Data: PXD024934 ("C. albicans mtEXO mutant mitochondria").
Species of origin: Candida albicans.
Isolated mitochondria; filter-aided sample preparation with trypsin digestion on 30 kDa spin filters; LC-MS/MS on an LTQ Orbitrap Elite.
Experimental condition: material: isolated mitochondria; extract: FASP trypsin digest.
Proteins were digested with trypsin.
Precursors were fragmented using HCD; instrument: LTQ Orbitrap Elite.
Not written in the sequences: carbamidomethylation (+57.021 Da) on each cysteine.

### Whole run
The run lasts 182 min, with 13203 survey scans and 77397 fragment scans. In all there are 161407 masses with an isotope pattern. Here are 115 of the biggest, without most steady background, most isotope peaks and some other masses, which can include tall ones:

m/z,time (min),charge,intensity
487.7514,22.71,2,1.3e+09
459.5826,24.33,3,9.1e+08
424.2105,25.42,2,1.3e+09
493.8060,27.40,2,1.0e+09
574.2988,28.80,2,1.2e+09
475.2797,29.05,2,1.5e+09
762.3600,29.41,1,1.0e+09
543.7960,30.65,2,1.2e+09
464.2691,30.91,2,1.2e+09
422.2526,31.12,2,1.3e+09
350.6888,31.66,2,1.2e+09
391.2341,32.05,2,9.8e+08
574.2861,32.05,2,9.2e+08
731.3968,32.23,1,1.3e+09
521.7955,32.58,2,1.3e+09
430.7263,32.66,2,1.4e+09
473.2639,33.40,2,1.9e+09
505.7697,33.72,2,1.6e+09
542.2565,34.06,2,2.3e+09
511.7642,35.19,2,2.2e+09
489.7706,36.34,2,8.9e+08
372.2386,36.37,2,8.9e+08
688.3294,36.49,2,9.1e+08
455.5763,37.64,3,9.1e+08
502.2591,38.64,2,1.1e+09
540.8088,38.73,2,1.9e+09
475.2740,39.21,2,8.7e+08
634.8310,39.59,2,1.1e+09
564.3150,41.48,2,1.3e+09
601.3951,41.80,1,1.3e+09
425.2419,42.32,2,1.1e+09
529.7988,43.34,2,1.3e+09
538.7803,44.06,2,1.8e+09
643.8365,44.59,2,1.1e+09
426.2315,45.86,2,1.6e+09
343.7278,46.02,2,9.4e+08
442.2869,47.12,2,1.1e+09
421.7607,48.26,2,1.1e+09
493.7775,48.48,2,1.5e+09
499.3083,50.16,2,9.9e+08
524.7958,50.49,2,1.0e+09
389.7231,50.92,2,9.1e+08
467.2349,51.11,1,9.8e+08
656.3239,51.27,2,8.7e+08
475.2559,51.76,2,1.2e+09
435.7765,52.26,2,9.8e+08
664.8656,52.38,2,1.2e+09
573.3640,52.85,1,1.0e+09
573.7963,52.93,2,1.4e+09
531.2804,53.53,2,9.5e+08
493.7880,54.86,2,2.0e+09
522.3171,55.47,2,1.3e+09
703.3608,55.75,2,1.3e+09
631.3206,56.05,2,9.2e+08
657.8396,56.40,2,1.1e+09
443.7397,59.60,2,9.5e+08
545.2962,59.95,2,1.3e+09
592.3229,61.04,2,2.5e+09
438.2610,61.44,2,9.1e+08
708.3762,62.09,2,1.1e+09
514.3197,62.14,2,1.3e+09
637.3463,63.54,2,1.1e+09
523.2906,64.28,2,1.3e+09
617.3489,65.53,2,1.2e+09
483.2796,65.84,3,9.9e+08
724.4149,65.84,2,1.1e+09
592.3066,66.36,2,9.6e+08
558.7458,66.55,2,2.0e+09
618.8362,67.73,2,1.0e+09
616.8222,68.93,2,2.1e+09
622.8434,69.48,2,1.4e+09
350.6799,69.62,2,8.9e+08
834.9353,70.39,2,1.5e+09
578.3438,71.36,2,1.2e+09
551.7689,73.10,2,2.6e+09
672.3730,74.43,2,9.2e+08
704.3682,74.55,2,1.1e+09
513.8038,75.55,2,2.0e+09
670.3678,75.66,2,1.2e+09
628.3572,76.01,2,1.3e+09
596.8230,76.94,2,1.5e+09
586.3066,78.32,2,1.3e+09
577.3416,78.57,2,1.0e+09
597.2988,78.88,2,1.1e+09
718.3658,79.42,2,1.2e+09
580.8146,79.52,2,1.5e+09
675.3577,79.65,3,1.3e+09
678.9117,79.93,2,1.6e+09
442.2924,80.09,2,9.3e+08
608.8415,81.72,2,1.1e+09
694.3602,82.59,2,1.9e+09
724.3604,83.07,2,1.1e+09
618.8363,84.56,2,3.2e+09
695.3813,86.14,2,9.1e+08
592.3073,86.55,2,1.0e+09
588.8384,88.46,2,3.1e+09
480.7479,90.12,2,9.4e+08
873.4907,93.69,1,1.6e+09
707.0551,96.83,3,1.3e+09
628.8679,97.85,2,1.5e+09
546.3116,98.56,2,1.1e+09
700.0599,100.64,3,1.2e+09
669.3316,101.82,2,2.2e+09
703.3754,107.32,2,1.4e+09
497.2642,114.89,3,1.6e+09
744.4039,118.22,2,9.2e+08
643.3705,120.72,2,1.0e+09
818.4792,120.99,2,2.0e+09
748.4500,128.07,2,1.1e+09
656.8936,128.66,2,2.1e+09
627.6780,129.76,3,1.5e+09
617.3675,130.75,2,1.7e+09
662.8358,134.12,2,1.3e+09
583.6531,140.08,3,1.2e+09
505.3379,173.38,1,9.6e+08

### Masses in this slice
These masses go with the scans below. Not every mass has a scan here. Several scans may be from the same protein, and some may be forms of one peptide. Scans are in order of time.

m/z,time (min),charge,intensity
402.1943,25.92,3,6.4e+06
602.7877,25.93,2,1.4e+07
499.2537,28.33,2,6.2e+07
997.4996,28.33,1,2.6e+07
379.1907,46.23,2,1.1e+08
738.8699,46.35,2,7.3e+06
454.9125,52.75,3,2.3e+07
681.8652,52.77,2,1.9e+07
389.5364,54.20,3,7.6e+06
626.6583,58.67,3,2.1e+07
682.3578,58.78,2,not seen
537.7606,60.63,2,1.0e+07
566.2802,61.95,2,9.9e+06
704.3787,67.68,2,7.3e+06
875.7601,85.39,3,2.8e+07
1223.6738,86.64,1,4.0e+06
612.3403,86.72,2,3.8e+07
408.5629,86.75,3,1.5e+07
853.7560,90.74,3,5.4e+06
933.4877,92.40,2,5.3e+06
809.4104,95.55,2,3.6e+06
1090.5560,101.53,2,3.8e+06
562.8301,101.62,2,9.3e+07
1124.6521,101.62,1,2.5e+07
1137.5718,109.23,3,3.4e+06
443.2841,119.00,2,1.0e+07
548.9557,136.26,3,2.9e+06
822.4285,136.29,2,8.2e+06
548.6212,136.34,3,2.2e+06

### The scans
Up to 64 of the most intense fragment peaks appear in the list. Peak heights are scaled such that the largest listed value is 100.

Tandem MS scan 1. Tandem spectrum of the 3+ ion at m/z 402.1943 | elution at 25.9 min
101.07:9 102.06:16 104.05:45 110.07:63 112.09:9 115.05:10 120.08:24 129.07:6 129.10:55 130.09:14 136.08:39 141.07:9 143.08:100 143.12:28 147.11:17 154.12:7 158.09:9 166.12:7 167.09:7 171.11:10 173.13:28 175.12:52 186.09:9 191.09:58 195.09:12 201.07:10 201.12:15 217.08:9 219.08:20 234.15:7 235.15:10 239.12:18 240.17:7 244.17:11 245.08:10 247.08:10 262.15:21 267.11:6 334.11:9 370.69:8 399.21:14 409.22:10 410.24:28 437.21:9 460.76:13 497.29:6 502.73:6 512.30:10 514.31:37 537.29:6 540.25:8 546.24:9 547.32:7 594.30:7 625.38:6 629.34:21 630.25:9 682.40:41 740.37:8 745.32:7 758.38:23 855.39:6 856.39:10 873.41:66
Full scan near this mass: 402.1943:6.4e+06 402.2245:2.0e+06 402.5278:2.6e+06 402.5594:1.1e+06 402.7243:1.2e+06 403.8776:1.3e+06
Call: LSMDEDNRPK
Probability: 99%
Source protein: Oxysterol-binding protein related protein (OSH2, A0A1D8PE79)
Ions assigned: imm E 102.06, imm M 104.05, imm R-NH3 112.09, y1-H2O 129.10, y1-NH3 130.09, y1 147.11, a2 173.13, b2 201.12, y2 244.17, int(SMD) 334.11, y6-H2O++ 370.69, y7++ 437.21, y4-NH3 497.29, y8++ 502.73, y4 514.31, y9++ 546.24, y5 629.34, y6-H2O 740.37, y6 758.38, y7-H2O 855.39, y7-NH3 856.39, y7 873.41
Further peaks fit a co-eluting peptide: GGAVTHGLLHSR, charge 3, m/z 402.22; its peaks: b2 115.05, y1 175.12, b3 186.09, y2 262.15, y3 399.21, y4 512.30, y5 625.38, y6 682.40

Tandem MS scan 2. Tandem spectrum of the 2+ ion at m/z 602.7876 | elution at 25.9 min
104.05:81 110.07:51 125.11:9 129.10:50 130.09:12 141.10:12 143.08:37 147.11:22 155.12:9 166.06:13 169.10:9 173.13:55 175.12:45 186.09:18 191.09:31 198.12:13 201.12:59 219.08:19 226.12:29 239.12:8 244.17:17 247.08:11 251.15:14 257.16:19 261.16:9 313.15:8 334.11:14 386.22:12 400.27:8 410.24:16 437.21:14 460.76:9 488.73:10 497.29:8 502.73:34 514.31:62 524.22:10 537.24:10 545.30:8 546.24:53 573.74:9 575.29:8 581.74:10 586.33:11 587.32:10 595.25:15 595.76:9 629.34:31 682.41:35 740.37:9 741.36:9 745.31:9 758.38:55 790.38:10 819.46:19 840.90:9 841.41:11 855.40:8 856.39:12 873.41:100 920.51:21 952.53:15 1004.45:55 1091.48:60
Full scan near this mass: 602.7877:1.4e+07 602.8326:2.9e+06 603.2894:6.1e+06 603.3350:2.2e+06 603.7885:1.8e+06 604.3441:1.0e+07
Same neutral mass as scan 1, in a different charge state and at about the same time. The peaks in common include that scan's y2, y4, y5, y6, y7, y7++, y8++ and y9++.
Call: LSMDEDNRPK
Probability: 99%
Source protein: Oxysterol-binding protein related protein (OSH2, A0A1D8PE79)
Ions assigned: imm M 104.05, y1-H2O 129.10, y1-NH3 130.09, y1 147.11, a2 173.13, int(SM-CO) 191.09, b2 201.12, int(SM) 219.08, y2 244.17, int(MD) 247.08, int(SMD) 334.11, y3 400.27, y7++ 437.21, y4-NH3 497.29, y8++ 502.73, y4 514.31, y9-H2O++ 537.24, y9++ 546.24, y5 629.34, y6-H2O 740.37, y6-NH3 741.36, y6 758.38, y7-H2O 855.40, y7-NH3 856.39, y7 873.41, y8 1004.45, y9 1091.48

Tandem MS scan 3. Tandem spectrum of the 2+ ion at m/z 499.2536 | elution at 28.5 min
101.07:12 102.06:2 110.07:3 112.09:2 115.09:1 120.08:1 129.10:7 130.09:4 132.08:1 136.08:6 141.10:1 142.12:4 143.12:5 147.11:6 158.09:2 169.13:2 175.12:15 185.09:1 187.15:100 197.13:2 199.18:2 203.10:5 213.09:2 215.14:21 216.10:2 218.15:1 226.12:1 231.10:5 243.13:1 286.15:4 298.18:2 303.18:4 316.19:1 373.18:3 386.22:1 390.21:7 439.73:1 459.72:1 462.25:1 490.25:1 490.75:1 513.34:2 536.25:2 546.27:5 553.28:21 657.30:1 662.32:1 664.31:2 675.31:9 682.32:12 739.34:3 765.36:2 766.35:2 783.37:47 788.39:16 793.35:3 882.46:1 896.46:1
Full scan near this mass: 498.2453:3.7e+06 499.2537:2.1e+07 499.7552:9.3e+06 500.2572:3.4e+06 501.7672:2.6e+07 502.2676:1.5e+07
Call: TLTEYSQR
Probability: 99%
Source protein: Large ribosomal subunit protein mL43 (MRPL51, Q5A3J1)
Ions assigned: imm Q 101.07, imm E 102.06, imm R-NH3 112.09, imm Y 136.08, y1-NH3 158.09, y1 175.12, a2 187.15, b2-H2O 197.13, int(TE-CO) 203.10, int(TE-H2O) 213.09, b2 215.14, int(SQ) 216.10, int(TE) 231.10, y2-NH3 286.15, b3-H2O 298.18, y2 303.18, b3 316.19, y3-NH3 373.18, y3 390.21, y7-H2O++ 439.73, prec-H2O++ 490.25, prec-H2O++ isotope 490.75, y4-NH3 536.25, y4 553.28, y5-H2O 664.31, y5 682.32, y6-H2O 765.36, y6 783.37, y7 896.46

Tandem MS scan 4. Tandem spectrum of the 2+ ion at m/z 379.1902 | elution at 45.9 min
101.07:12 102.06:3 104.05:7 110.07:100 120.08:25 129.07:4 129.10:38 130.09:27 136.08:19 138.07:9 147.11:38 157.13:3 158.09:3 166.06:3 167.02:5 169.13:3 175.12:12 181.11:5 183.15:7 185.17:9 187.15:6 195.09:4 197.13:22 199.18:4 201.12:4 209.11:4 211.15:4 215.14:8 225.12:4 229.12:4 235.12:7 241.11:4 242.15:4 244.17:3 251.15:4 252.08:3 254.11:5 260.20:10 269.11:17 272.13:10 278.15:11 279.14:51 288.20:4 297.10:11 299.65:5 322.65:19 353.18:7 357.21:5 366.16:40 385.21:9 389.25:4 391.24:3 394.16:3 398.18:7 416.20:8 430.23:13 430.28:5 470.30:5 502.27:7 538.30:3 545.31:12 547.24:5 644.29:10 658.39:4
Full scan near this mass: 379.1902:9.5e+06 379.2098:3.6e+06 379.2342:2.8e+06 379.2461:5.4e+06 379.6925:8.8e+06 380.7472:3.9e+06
Call: not identified

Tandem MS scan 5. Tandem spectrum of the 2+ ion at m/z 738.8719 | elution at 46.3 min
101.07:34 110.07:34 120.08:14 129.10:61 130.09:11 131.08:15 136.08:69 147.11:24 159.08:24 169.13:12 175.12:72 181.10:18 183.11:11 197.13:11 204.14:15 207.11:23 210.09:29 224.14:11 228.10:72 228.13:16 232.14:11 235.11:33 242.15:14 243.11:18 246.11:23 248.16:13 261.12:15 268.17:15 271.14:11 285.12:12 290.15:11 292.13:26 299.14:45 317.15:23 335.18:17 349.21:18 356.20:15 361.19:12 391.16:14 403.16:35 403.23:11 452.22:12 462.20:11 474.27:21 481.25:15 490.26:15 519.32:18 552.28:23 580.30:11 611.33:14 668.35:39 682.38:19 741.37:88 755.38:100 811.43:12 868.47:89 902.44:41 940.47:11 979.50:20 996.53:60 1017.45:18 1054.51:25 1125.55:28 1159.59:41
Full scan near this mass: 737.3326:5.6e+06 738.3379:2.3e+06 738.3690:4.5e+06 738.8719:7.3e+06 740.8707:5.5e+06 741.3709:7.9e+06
Call: ASSAYQLSGHALDR selected as M+1
Probability: 99%
Source protein: Oxysterol-binding protein related protein (OSH2, A0A1D8PE79)
Ions assigned: imm Q 101.07, imm H 110.07, a2 131.08, imm Y 136.08, b2 159.08, y1 175.12, int(AY-CO) 207.11, b3-H2O 228.10, int(AY) 235.11, int(QL) 242.15, b3 246.11, y2 290.15, int(YQ) 292.13, b4-H2O 299.14, b4 317.15, y3 403.23, b5-H2O 462.20, y4 474.27, y9-NH3++ 490.26, y10++ 580.30, y5 611.33, y6 668.35, y7 755.38, y8 868.47, y9-NH3 979.50, y9 996.53, y10 1159.59

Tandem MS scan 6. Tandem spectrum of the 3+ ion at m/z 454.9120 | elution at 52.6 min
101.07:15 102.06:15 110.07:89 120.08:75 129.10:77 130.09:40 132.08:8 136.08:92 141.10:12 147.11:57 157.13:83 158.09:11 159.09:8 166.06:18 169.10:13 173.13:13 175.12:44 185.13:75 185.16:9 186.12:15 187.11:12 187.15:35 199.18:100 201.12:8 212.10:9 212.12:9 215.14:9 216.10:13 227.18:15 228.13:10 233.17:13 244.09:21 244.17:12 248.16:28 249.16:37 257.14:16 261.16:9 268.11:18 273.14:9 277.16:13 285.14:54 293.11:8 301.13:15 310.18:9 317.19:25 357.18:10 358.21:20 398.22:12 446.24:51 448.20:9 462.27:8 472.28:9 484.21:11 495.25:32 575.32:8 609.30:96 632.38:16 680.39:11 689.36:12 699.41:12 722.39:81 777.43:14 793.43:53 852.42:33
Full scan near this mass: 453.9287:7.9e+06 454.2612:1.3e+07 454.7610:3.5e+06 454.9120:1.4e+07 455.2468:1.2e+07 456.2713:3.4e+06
Call: LIFHYNNNVTK
Probability: 99%
Source protein: Large ribosomal subunit protein mL43 (MRPL51, Q5A3J1)
Ions assigned: imm H 110.07, imm F 120.08, y1-H2O 129.10, y1-NH3 130.09, imm Y 136.08, y1 147.11, a2 199.18, b2 227.18, y2 248.16, int(IFH) 398.22, y8++ 495.25, y5 575.32, y6 689.36, y7 852.42
Further peaks fit a co-eluting peptide: LALYEAAR, charge 2, m/z 453.76; its peaks: y1 175.12, b2 185.13, y3 317.19, y4 446.24, y5 609.30, y6 722.39, y7 793.43

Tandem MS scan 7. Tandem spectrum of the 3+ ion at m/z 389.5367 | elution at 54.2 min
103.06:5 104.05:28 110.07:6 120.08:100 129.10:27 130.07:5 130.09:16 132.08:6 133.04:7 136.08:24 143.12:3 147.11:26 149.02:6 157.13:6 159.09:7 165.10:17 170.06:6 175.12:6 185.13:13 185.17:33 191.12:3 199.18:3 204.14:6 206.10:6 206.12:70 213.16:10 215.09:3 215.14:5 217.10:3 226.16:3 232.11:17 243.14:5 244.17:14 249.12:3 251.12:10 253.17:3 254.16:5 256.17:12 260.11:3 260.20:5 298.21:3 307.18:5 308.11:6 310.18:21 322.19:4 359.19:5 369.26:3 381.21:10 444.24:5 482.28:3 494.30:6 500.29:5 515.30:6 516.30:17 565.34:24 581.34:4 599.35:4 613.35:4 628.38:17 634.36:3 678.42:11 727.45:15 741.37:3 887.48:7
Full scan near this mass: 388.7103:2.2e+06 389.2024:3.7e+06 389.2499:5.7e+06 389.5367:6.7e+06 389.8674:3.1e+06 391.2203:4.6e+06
Call: MFCVIRPDK selected as M+1
Probability: 98%
Source protein: Oxysterol-binding protein related protein (OSH2, A0A1D8PE79)
Ions assigned: imm M 104.05, imm F 120.08, y1-H2O 129.10, y1-NH3 130.09, imm C(cam) 133.04, y1 147.11, a2 251.12, y3 359.19, int(VIR) 369.26, y7++ 444.24, int(IRPD) 482.28, y4 515.30, y4 isotope 516.30, y5 628.38, y6 727.45, y7 887.48

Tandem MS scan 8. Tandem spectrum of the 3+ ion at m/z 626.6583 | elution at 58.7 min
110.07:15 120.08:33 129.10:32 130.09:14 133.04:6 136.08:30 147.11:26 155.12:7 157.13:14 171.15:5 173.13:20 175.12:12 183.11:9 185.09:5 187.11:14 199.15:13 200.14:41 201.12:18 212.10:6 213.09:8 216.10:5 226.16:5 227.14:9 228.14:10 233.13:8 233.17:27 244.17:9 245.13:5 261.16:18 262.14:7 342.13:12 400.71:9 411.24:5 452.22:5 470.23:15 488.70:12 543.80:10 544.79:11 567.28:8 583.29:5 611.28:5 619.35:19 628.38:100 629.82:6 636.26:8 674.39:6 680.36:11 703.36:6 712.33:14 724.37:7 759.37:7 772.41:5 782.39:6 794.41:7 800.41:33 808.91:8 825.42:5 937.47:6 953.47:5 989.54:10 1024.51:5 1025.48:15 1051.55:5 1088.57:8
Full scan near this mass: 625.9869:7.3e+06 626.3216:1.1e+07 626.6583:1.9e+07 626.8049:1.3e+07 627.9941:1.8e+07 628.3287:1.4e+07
Call: LFVEQVSHHPPISACR selected as M+1
Probability: 90%
Source protein: Oxysterol-binding protein related protein (OSH2, A0A1D8PE79)
Ions assigned: imm H 110.07, imm F 120.08, imm C(cam) 133.04, y1 175.12, a2 233.17, b2 261.16, y7++ 400.71, y6 703.36, y13++ 759.37, y7 800.41, y14++ 808.91, y8 937.47

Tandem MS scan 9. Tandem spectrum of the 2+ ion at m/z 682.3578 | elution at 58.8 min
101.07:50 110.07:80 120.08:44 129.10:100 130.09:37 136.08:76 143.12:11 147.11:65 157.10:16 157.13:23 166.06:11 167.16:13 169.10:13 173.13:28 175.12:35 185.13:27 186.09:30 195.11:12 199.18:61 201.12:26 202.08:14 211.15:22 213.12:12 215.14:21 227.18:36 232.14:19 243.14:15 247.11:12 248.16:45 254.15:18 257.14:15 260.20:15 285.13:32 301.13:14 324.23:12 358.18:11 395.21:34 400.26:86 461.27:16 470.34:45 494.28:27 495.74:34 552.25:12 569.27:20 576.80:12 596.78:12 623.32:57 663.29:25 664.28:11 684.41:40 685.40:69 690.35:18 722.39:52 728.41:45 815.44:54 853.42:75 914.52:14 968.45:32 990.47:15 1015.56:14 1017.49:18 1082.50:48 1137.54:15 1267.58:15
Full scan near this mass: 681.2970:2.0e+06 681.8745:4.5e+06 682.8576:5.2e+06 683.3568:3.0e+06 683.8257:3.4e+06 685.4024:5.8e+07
Compared with scan 6, this peptide measures about 0.99 Da heavier. Recurring here: that scan's b2, y1 and y2. Shifted by that mass, divided by the ion's charge: scan 6's y6 to 690.35, y8++ to 495.74.
Call: LIFHYNN[+0.9840]NVTK
Probability: 70%
Runners-up: LIFHYN[+0.9840]NNVTK (prob. 25%)
The fragments leave the site open.
Source protein: Large ribosomal subunit protein mL43 (MRPL51, Q5A3J1)
Ions assigned (top candidate): imm H 110.07, imm F 120.08, y1-H2O 129.10, y1-NH3 130.09, imm Y 136.08, y1 147.11, a2 199.18, b2 227.18, y2 248.16, y4 461.27, y8++ 495.74, y9++ 569.27, y6 690.35, y8 990.47, b8 1017.49, y9 1137.54

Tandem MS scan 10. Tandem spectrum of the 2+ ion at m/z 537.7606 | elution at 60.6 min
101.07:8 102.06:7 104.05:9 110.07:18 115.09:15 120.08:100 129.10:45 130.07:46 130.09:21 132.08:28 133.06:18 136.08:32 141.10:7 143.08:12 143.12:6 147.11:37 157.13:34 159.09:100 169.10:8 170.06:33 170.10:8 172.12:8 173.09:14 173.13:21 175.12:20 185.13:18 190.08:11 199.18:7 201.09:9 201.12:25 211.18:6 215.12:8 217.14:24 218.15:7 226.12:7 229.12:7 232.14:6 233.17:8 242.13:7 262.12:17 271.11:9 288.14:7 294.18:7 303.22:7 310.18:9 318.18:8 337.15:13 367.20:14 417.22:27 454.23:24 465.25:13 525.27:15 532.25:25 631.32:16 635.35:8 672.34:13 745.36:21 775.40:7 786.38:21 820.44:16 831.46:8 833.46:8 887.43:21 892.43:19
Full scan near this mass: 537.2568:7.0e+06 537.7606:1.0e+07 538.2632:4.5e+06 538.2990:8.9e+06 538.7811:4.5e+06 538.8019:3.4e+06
Call: WTNFASGYK selected as M+1
Probability: 99%
Source protein: Oxysterol-binding protein related protein (OSH2, A0A1D8PE79)
Ions assigned: imm F 120.08, y1-H2O 129.10, y1-NH3 130.09, imm Y 136.08, y1 147.11, imm W 159.09, b2 288.14, y2 310.18, y3 367.20, y4 454.23, y5 525.27, y6 672.34, y7 786.38, y8 887.43

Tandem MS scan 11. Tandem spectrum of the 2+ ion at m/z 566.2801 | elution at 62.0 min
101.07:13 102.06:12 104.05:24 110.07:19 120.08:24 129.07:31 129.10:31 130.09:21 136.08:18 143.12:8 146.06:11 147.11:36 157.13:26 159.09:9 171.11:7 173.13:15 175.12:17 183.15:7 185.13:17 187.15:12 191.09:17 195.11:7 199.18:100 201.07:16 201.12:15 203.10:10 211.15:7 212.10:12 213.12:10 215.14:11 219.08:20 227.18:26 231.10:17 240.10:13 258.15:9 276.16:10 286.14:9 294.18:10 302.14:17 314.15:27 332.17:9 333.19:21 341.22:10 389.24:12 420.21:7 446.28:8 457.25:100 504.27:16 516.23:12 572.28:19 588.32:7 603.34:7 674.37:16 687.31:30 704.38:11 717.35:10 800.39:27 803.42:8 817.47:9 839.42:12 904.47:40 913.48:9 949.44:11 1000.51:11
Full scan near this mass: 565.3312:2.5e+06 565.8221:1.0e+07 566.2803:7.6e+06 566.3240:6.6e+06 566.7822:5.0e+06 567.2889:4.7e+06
Call: MSLLDDPNAR
Probability: 99%
Source protein: Oxysterol-binding protein related protein (OSH2, A0A1D8PE79)
Ions assigned: imm M 104.05, y1 175.12, a2 191.09, b2-H2O 201.07, b2 219.08, b3-H2O 314.15, b3 332.17, y4 457.25, y5 572.28, y6 687.31, y7 800.39, y8 913.48, y9 1000.51

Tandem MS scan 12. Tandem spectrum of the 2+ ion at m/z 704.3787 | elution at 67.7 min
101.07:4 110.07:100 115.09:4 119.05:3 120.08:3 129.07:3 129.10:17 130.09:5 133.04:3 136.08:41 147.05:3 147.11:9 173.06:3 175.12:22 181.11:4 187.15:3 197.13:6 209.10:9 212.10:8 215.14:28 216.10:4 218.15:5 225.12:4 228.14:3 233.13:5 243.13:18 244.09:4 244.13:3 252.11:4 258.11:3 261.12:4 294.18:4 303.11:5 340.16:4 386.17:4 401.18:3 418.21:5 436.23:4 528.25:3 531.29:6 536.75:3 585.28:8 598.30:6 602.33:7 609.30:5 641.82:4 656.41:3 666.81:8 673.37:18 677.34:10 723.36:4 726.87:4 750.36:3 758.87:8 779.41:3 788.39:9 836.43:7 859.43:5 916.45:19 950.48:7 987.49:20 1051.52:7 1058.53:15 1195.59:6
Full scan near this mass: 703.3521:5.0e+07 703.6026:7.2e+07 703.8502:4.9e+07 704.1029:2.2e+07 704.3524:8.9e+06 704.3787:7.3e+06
Call: ELLTNGGLNNYAK selected as M+1
Probability: 90%
Source protein: Large ribosomal subunit protein mL43 (MRPL51, Q5A3J1)
Ions assigned: y1-H2O 129.10, y1-NH3 130.09, imm Y 136.08, y1 147.11, a2 215.14, y2 218.15, b2-H2O 225.12, int(GGL) 228.14, b2 243.13, y5 609.30, y7 779.41, y8 836.43, y9 950.48, y10 1051.52

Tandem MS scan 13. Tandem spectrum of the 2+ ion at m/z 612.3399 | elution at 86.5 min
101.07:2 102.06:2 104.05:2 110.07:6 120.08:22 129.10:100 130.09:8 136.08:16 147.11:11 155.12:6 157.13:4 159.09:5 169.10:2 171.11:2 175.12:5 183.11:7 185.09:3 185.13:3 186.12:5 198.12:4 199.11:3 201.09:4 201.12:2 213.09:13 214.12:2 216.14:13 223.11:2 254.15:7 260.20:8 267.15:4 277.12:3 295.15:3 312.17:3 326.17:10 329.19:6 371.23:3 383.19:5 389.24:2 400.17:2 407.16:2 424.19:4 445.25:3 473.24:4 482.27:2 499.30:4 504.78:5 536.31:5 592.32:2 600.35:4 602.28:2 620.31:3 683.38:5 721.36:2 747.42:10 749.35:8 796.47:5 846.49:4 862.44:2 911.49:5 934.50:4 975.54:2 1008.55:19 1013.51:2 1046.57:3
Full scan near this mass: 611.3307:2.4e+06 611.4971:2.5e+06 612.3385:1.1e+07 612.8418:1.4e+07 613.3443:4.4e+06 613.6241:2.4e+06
Call: SKPDIFFEIK
Probability: 99%
Source protein: Large ribosomal subunit protein mL43 (MRPL51, Q5A3J1)
Ions assigned: imm E 102.06, imm F 120.08, y1-H2O 129.10, y1-NH3 130.09, y1 147.11, b2-H2O 198.12, b2-NH3 199.11, b2 216.14, y2 260.20, int(PDI) 326.17, y3-H2O 371.23, y3 389.24, int(FFE) 424.19, int(PDIF) 473.24, y8++ 504.78, y4 536.31, int(PDIFF) 620.31, y5 683.38, int(PDIFFE) 749.35, y6 796.47, y7 911.49, y8 1008.55

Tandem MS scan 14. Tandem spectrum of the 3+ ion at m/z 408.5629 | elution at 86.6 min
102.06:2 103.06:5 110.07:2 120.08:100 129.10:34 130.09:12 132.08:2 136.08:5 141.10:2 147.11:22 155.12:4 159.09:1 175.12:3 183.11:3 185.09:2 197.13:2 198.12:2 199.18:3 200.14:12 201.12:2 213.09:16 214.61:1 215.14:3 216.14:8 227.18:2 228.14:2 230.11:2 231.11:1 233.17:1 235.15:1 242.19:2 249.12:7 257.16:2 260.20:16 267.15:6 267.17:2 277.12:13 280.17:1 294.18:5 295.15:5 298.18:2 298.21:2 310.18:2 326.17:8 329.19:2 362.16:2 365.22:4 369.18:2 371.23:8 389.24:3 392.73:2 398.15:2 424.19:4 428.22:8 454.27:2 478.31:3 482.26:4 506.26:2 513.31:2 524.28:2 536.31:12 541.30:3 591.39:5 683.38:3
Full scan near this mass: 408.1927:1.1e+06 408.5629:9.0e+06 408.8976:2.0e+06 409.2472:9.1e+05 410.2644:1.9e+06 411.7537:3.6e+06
The same neutral mass as scan 13, in a different charge state and at about the same time. Recurring here: scan 13's b2, y1, y2, y3, y4 and y5.
Call: SKPDIFFEIK
Probability: 99%
Source protein: Large ribosomal subunit protein mL43 (MRPL51, Q5A3J1)
Ions assigned: imm E 102.06, imm F 120.08, y1-H2O 129.10, y1-NH3 130.09, y1 147.11, int(PD-CO) 185.09, b2-H2O 198.12, int(PD) 213.09, b4++ 214.61, b2 216.14, y2-H2O 242.19, int(FE-CO) 249.12, y2 260.20, int(FF-CO) 267.15, int(FE) 277.12, int(FF) 295.15, int(PDI) 326.17, y3-H2O 371.23, y3 389.24, int(FFE) 424.19, b4 428.22, int(KPDI) 454.27, a5 513.31, b5-NH3 524.28, y4 536.31, b5 541.30, y5 683.38

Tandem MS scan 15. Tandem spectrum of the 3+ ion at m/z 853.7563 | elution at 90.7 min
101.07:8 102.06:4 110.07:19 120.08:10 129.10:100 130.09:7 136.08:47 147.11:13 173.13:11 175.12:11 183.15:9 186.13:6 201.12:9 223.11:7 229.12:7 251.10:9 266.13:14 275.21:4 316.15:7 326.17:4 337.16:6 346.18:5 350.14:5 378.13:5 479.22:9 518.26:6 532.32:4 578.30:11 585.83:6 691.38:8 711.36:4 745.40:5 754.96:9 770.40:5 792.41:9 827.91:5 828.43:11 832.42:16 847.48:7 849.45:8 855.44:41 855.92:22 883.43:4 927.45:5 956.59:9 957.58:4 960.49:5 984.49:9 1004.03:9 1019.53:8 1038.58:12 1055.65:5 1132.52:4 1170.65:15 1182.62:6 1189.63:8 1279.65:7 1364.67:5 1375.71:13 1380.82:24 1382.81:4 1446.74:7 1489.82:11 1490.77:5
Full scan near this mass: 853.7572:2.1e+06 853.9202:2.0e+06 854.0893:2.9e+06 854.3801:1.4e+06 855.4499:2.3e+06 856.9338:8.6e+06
Call: YSLDINAQDTQGNTPLHLAASSSR
Probability: 90%
Source protein: Oxysterol-binding protein related protein (OSH2, A0A1D8PE79)
Ions assigned: imm Q 101.07, imm H 110.07, imm Y 136.08, y1 175.12, a2 223.11, b2 251.10, int(SLD) 316.15, b3-H2O 346.18, b4 479.22, y6 578.30, y7 691.38, y14-NH3++ 711.36, y15++ 770.40, y16++ 827.91, y8 828.43, y17-NH3++ 883.43, y18++ 927.45, y19++ 984.49, y10 1038.58

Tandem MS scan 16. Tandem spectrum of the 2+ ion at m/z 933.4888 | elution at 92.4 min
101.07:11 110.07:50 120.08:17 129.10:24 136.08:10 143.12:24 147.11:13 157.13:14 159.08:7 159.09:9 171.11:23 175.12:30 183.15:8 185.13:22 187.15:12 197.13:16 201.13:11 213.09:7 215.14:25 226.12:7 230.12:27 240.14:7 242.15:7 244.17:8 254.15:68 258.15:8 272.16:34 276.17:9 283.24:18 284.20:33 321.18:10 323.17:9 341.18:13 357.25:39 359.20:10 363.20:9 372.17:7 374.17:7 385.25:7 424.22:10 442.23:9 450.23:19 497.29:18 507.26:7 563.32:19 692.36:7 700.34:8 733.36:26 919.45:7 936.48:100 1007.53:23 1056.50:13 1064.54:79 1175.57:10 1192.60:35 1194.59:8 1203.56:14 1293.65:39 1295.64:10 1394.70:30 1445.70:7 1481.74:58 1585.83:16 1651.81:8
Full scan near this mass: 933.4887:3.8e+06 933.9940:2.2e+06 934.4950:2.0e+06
Call: LTGISTTQGAPFELSSTR
Probability: 99%
Source protein: Oxysterol-binding protein related protein (OSH2, A0A1D8PE79)
Ions assigned: imm Q 101.07, imm F 120.08, int(GI-CO) 143.12, int(TG) 159.08, int(GI) 171.11, y1 175.12, a2 187.15, b2-H2O 197.13, int(IS) 201.13, b2 215.14, int(GAP) 226.12, int(TQ) 230.12, int(GIS-H2O) 240.14, a3 244.17, b3-H2O 254.15, int(GIS) 258.15, b3 272.16, y2 276.17, a4 357.25, int(TGIS) 359.20, y3 363.20, int(PFE) 374.17, b4 385.25, y4 450.23, y5 563.32, y6 692.36, y8-NH3 919.45, y8 936.48, y9 1007.53, y10 1064.54, y11-NH3 1175.57, y11 1192.60, y12 1293.65, y13 1394.70, y14 1481.74

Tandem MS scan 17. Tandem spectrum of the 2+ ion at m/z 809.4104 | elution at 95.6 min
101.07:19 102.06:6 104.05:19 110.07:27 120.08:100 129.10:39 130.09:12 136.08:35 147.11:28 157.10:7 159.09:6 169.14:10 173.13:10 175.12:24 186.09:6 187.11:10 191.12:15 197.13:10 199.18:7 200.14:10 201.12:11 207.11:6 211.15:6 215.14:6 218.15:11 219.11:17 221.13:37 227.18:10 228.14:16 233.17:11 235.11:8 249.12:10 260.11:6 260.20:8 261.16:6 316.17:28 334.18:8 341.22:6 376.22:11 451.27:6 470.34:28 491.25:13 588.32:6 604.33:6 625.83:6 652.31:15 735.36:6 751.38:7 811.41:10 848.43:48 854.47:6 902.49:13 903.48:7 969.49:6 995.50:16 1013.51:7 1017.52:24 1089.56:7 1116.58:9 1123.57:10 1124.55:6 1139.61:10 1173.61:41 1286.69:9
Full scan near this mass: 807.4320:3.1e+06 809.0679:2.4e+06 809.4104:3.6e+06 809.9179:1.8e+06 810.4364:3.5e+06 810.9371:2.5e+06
Call: none found

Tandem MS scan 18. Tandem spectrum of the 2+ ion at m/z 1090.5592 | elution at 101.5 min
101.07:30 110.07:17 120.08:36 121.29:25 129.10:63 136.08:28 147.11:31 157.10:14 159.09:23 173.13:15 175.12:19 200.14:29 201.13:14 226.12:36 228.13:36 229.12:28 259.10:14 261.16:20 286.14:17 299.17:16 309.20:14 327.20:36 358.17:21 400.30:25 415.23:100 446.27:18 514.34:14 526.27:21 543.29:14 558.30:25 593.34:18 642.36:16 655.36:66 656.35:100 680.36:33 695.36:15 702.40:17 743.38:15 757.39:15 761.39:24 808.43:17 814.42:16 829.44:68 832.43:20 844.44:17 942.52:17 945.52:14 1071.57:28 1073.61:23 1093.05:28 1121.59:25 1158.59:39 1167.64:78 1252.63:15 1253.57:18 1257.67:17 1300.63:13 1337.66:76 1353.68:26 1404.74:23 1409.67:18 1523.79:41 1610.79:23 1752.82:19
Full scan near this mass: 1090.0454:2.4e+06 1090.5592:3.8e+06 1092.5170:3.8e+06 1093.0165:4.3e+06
Call: QVVEEAPQMPGALPDEVIEK selected as M+1
Probability: 85%
Source protein: Oxysterol-binding protein related protein (OSH2, A0A1D8PE79)
Ions assigned: a1 101.07, y1-H2O 129.10, y1 147.11, a2 200.14, int(PGA) 226.12, b2 228.13, b3-H2O 309.20, b3 327.20, int(VEE) 358.17, y7 829.44, y8 942.52, y11 1167.64, y14 1523.79

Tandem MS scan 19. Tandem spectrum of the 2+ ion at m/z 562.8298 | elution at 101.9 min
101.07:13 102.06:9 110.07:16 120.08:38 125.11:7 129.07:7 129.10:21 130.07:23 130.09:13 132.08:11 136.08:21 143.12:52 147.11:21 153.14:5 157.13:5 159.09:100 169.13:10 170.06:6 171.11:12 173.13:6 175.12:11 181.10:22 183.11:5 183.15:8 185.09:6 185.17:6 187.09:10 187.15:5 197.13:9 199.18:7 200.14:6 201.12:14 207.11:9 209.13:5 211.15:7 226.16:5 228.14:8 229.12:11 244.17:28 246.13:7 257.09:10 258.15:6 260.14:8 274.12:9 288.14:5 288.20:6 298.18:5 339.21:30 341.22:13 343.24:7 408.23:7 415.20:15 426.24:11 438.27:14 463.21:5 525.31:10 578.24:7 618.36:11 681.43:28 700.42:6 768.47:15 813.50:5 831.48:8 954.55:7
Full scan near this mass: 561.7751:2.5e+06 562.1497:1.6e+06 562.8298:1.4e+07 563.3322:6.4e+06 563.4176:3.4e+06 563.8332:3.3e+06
Call: GIWSPLQVPK
Probability: 99%
Source protein: Large ribosomal subunit protein mL43 (MRPL51, Q5A3J1)
Ions assigned: imm Q 101.07, y1-H2O 129.10, y1-NH3 130.09, a2 143.12, y1 147.11, imm W 159.09, b2 171.11, y2-H2O 226.16, y2 244.17, int(SPL) 298.18, int(PLQ) 339.21, y6++ 341.22, y3 343.24, int(SPLQ) 426.24, int(PLQV) 438.27, y6 681.43, y7 768.47, y8 954.55

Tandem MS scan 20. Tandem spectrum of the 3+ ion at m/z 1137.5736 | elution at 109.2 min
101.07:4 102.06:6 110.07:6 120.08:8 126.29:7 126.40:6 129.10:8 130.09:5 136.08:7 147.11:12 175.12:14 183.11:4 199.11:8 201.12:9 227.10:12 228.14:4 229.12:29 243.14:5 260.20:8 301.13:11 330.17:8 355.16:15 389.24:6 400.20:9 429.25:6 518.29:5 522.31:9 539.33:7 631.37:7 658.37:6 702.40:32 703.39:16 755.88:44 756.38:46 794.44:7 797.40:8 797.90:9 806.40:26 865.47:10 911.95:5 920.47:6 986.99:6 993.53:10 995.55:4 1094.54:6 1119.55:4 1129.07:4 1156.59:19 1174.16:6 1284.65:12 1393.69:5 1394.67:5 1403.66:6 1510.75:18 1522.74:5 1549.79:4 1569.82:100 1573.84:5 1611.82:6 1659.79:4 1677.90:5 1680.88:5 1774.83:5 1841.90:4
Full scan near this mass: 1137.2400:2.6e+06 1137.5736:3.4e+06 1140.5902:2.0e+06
Call: no reliable match

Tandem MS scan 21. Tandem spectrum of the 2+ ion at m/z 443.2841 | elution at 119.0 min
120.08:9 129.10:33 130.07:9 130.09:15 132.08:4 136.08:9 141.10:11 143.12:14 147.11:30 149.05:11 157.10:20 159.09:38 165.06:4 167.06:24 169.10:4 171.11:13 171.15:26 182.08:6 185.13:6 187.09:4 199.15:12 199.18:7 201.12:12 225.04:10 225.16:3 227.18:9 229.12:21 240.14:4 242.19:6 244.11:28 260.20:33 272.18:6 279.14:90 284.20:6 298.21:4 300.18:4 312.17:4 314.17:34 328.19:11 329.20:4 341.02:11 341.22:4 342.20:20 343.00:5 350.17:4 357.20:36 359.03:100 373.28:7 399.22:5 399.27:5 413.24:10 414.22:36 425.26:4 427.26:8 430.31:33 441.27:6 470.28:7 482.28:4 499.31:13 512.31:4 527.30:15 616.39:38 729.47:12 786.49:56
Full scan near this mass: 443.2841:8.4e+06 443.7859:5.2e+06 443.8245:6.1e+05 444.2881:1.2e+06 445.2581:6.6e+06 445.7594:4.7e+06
Call: VGLWGILK
Probability: 99%
Source protein: Oxysterol-binding protein related protein (OSH2, A0A1D8PE79)
Ions assigned: a2 129.10, y1-NH3 130.09, y1 147.11, b2 157.10, imm W 159.09, a3 242.19, y2 260.20, int(GIL) 284.20, int(GLW) 357.20, y3 373.28, int(GLWG) 414.22, y4 430.31, int(LWGI) 470.28, y5 616.39, y6 729.47, y7 786.49

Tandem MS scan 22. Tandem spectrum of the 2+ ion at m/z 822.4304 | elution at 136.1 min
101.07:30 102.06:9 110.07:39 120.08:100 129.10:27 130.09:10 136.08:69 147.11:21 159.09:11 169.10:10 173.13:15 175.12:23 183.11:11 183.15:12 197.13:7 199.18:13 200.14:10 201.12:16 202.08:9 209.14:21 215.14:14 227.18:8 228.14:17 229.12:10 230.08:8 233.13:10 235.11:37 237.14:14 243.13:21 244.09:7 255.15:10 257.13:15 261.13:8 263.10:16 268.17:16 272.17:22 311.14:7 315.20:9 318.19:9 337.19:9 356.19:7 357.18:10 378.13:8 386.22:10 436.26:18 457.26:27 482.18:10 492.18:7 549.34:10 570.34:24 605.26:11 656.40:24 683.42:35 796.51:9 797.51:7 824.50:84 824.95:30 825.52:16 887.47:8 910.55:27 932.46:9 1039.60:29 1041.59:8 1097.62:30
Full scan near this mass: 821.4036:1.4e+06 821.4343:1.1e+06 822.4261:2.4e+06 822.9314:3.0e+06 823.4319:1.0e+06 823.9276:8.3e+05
Call: DFDNLENILIANPR
Probability: 99%
Source protein: Oxysterol-binding protein related protein (OSH2, A0A1D8PE79)
Ions assigned: imm E 102.06, imm F 120.08, y1 175.12, a2 235.11, y2-NH3 255.15, b2 263.10, y2 272.17, int(NLE) 357.18, b3 378.13, y3 386.22, y4 457.26, b4 492.18, y5 570.34, b5 605.26, y6 683.42, y7 796.51, y8 910.55, y9 1039.60

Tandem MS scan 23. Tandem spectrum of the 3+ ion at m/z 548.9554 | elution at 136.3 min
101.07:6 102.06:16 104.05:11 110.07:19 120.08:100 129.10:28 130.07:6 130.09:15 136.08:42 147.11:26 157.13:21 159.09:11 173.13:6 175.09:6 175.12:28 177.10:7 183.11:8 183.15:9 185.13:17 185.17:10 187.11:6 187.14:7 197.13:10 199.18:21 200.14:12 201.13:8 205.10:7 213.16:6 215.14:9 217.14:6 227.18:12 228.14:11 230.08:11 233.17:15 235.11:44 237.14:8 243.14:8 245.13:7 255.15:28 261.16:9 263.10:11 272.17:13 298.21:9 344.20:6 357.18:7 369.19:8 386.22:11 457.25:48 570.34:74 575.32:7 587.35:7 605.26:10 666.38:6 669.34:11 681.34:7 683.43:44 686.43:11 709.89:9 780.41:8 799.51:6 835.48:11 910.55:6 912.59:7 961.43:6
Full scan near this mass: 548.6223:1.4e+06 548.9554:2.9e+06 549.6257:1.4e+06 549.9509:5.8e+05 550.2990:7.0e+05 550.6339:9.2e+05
Call: DFDNLENILIANPR selected as M+1
Probability: 99%
Source protein: Oxysterol-binding protein related protein (OSH2, A0A1D8PE79)
Ions assigned: imm E 102.06, imm F 120.08, int(IA-CO) 157.13, y1 175.12, int(IA) 185.13, int(IL-CO) 199.18, int(NL-CO) 200.14, int(LE-CO) 215.14, int(IL) 227.18, int(NL) 228.14, int(DN) 230.08, a2 235.11, int(LE) 243.14, y2-NH3 255.15, b2 263.10, y2 272.17, int(LIA) 298.21, int(NLE) 357.18, y3-NH3 369.19, y3 386.22, y4 457.25, y5 570.34, b5 605.26, y6 683.43, y8 910.55, b8 961.43

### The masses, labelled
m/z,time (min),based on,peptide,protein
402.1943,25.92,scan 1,LSMDEDNRPK,OSH2
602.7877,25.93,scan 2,LSMDEDNRPK,OSH2
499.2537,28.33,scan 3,TLTEYSQR,MRPL51
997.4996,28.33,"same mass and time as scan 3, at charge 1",TLTEYSQR,MRPL51
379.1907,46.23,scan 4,unassigned,-
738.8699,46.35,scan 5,ASSAYQLSGHALDR selected as M+1,OSH2
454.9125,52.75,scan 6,LIFHYNNNVTK,MRPL51
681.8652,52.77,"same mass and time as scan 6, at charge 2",LIFHYNNNVTK,MRPL51
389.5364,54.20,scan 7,MFCVIRPDK selected as M+1,OSH2
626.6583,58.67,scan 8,LFVEQVSHHPPISACR selected as M+1,OSH2
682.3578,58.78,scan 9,LIFHYNN[+0.9840]NVTK (site uncertain),MRPL51
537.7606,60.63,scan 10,WTNFASGYK selected as M+1,OSH2
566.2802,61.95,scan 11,MSLLDDPNAR,OSH2
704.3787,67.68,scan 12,ELLTNGGLNNYAK selected as M+1,MRPL51
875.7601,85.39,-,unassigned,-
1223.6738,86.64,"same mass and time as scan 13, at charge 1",SKPDIFFEIK,MRPL51
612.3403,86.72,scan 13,SKPDIFFEIK,MRPL51
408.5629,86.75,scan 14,SKPDIFFEIK,MRPL51
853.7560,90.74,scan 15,YSLDINAQDTQGNTPLHLAASSSR,OSH2
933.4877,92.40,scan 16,LTGISTTQGAPFELSSTR,OSH2
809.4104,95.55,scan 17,unassigned,-
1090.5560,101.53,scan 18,QVVEEAPQMPGALPDEVIEK selected as M+1,OSH2
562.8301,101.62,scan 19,GIWSPLQVPK,MRPL51
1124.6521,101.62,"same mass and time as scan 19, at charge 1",GIWSPLQVPK,MRPL51
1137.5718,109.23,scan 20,unassigned,-
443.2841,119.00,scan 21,VGLWGILK,OSH2
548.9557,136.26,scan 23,DFDNLENILIANPR selected as M+1,OSH2
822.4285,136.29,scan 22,DFDNLENILIANPR,OSH2
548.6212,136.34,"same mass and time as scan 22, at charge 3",DFDNLENILIANPR,OSH2

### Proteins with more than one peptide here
- Scans 1, 2, 5, 7, 8, 10, 11, 15, 16, 18, 21, 22 and 23: 11 peptides of Oxysterol-binding protein related protein (OSH2, A0A1D8PE79). These scans cover residues 77-100, 161-174, 275-283, 456-473, 698-717, 900-917, 1007-1022, 1053-1061, 1123-1136 and 1172-1181 of its 1318 residues.
- Scans 3, 6, 9, 12, 13, 14 and 19: 5 peptides of Large ribosomal subunit protein mL43 (MRPL51, Q5A3J1). These scans cover residues 42-64, 72-82, 97-104 and 125-134 of its 140 residues.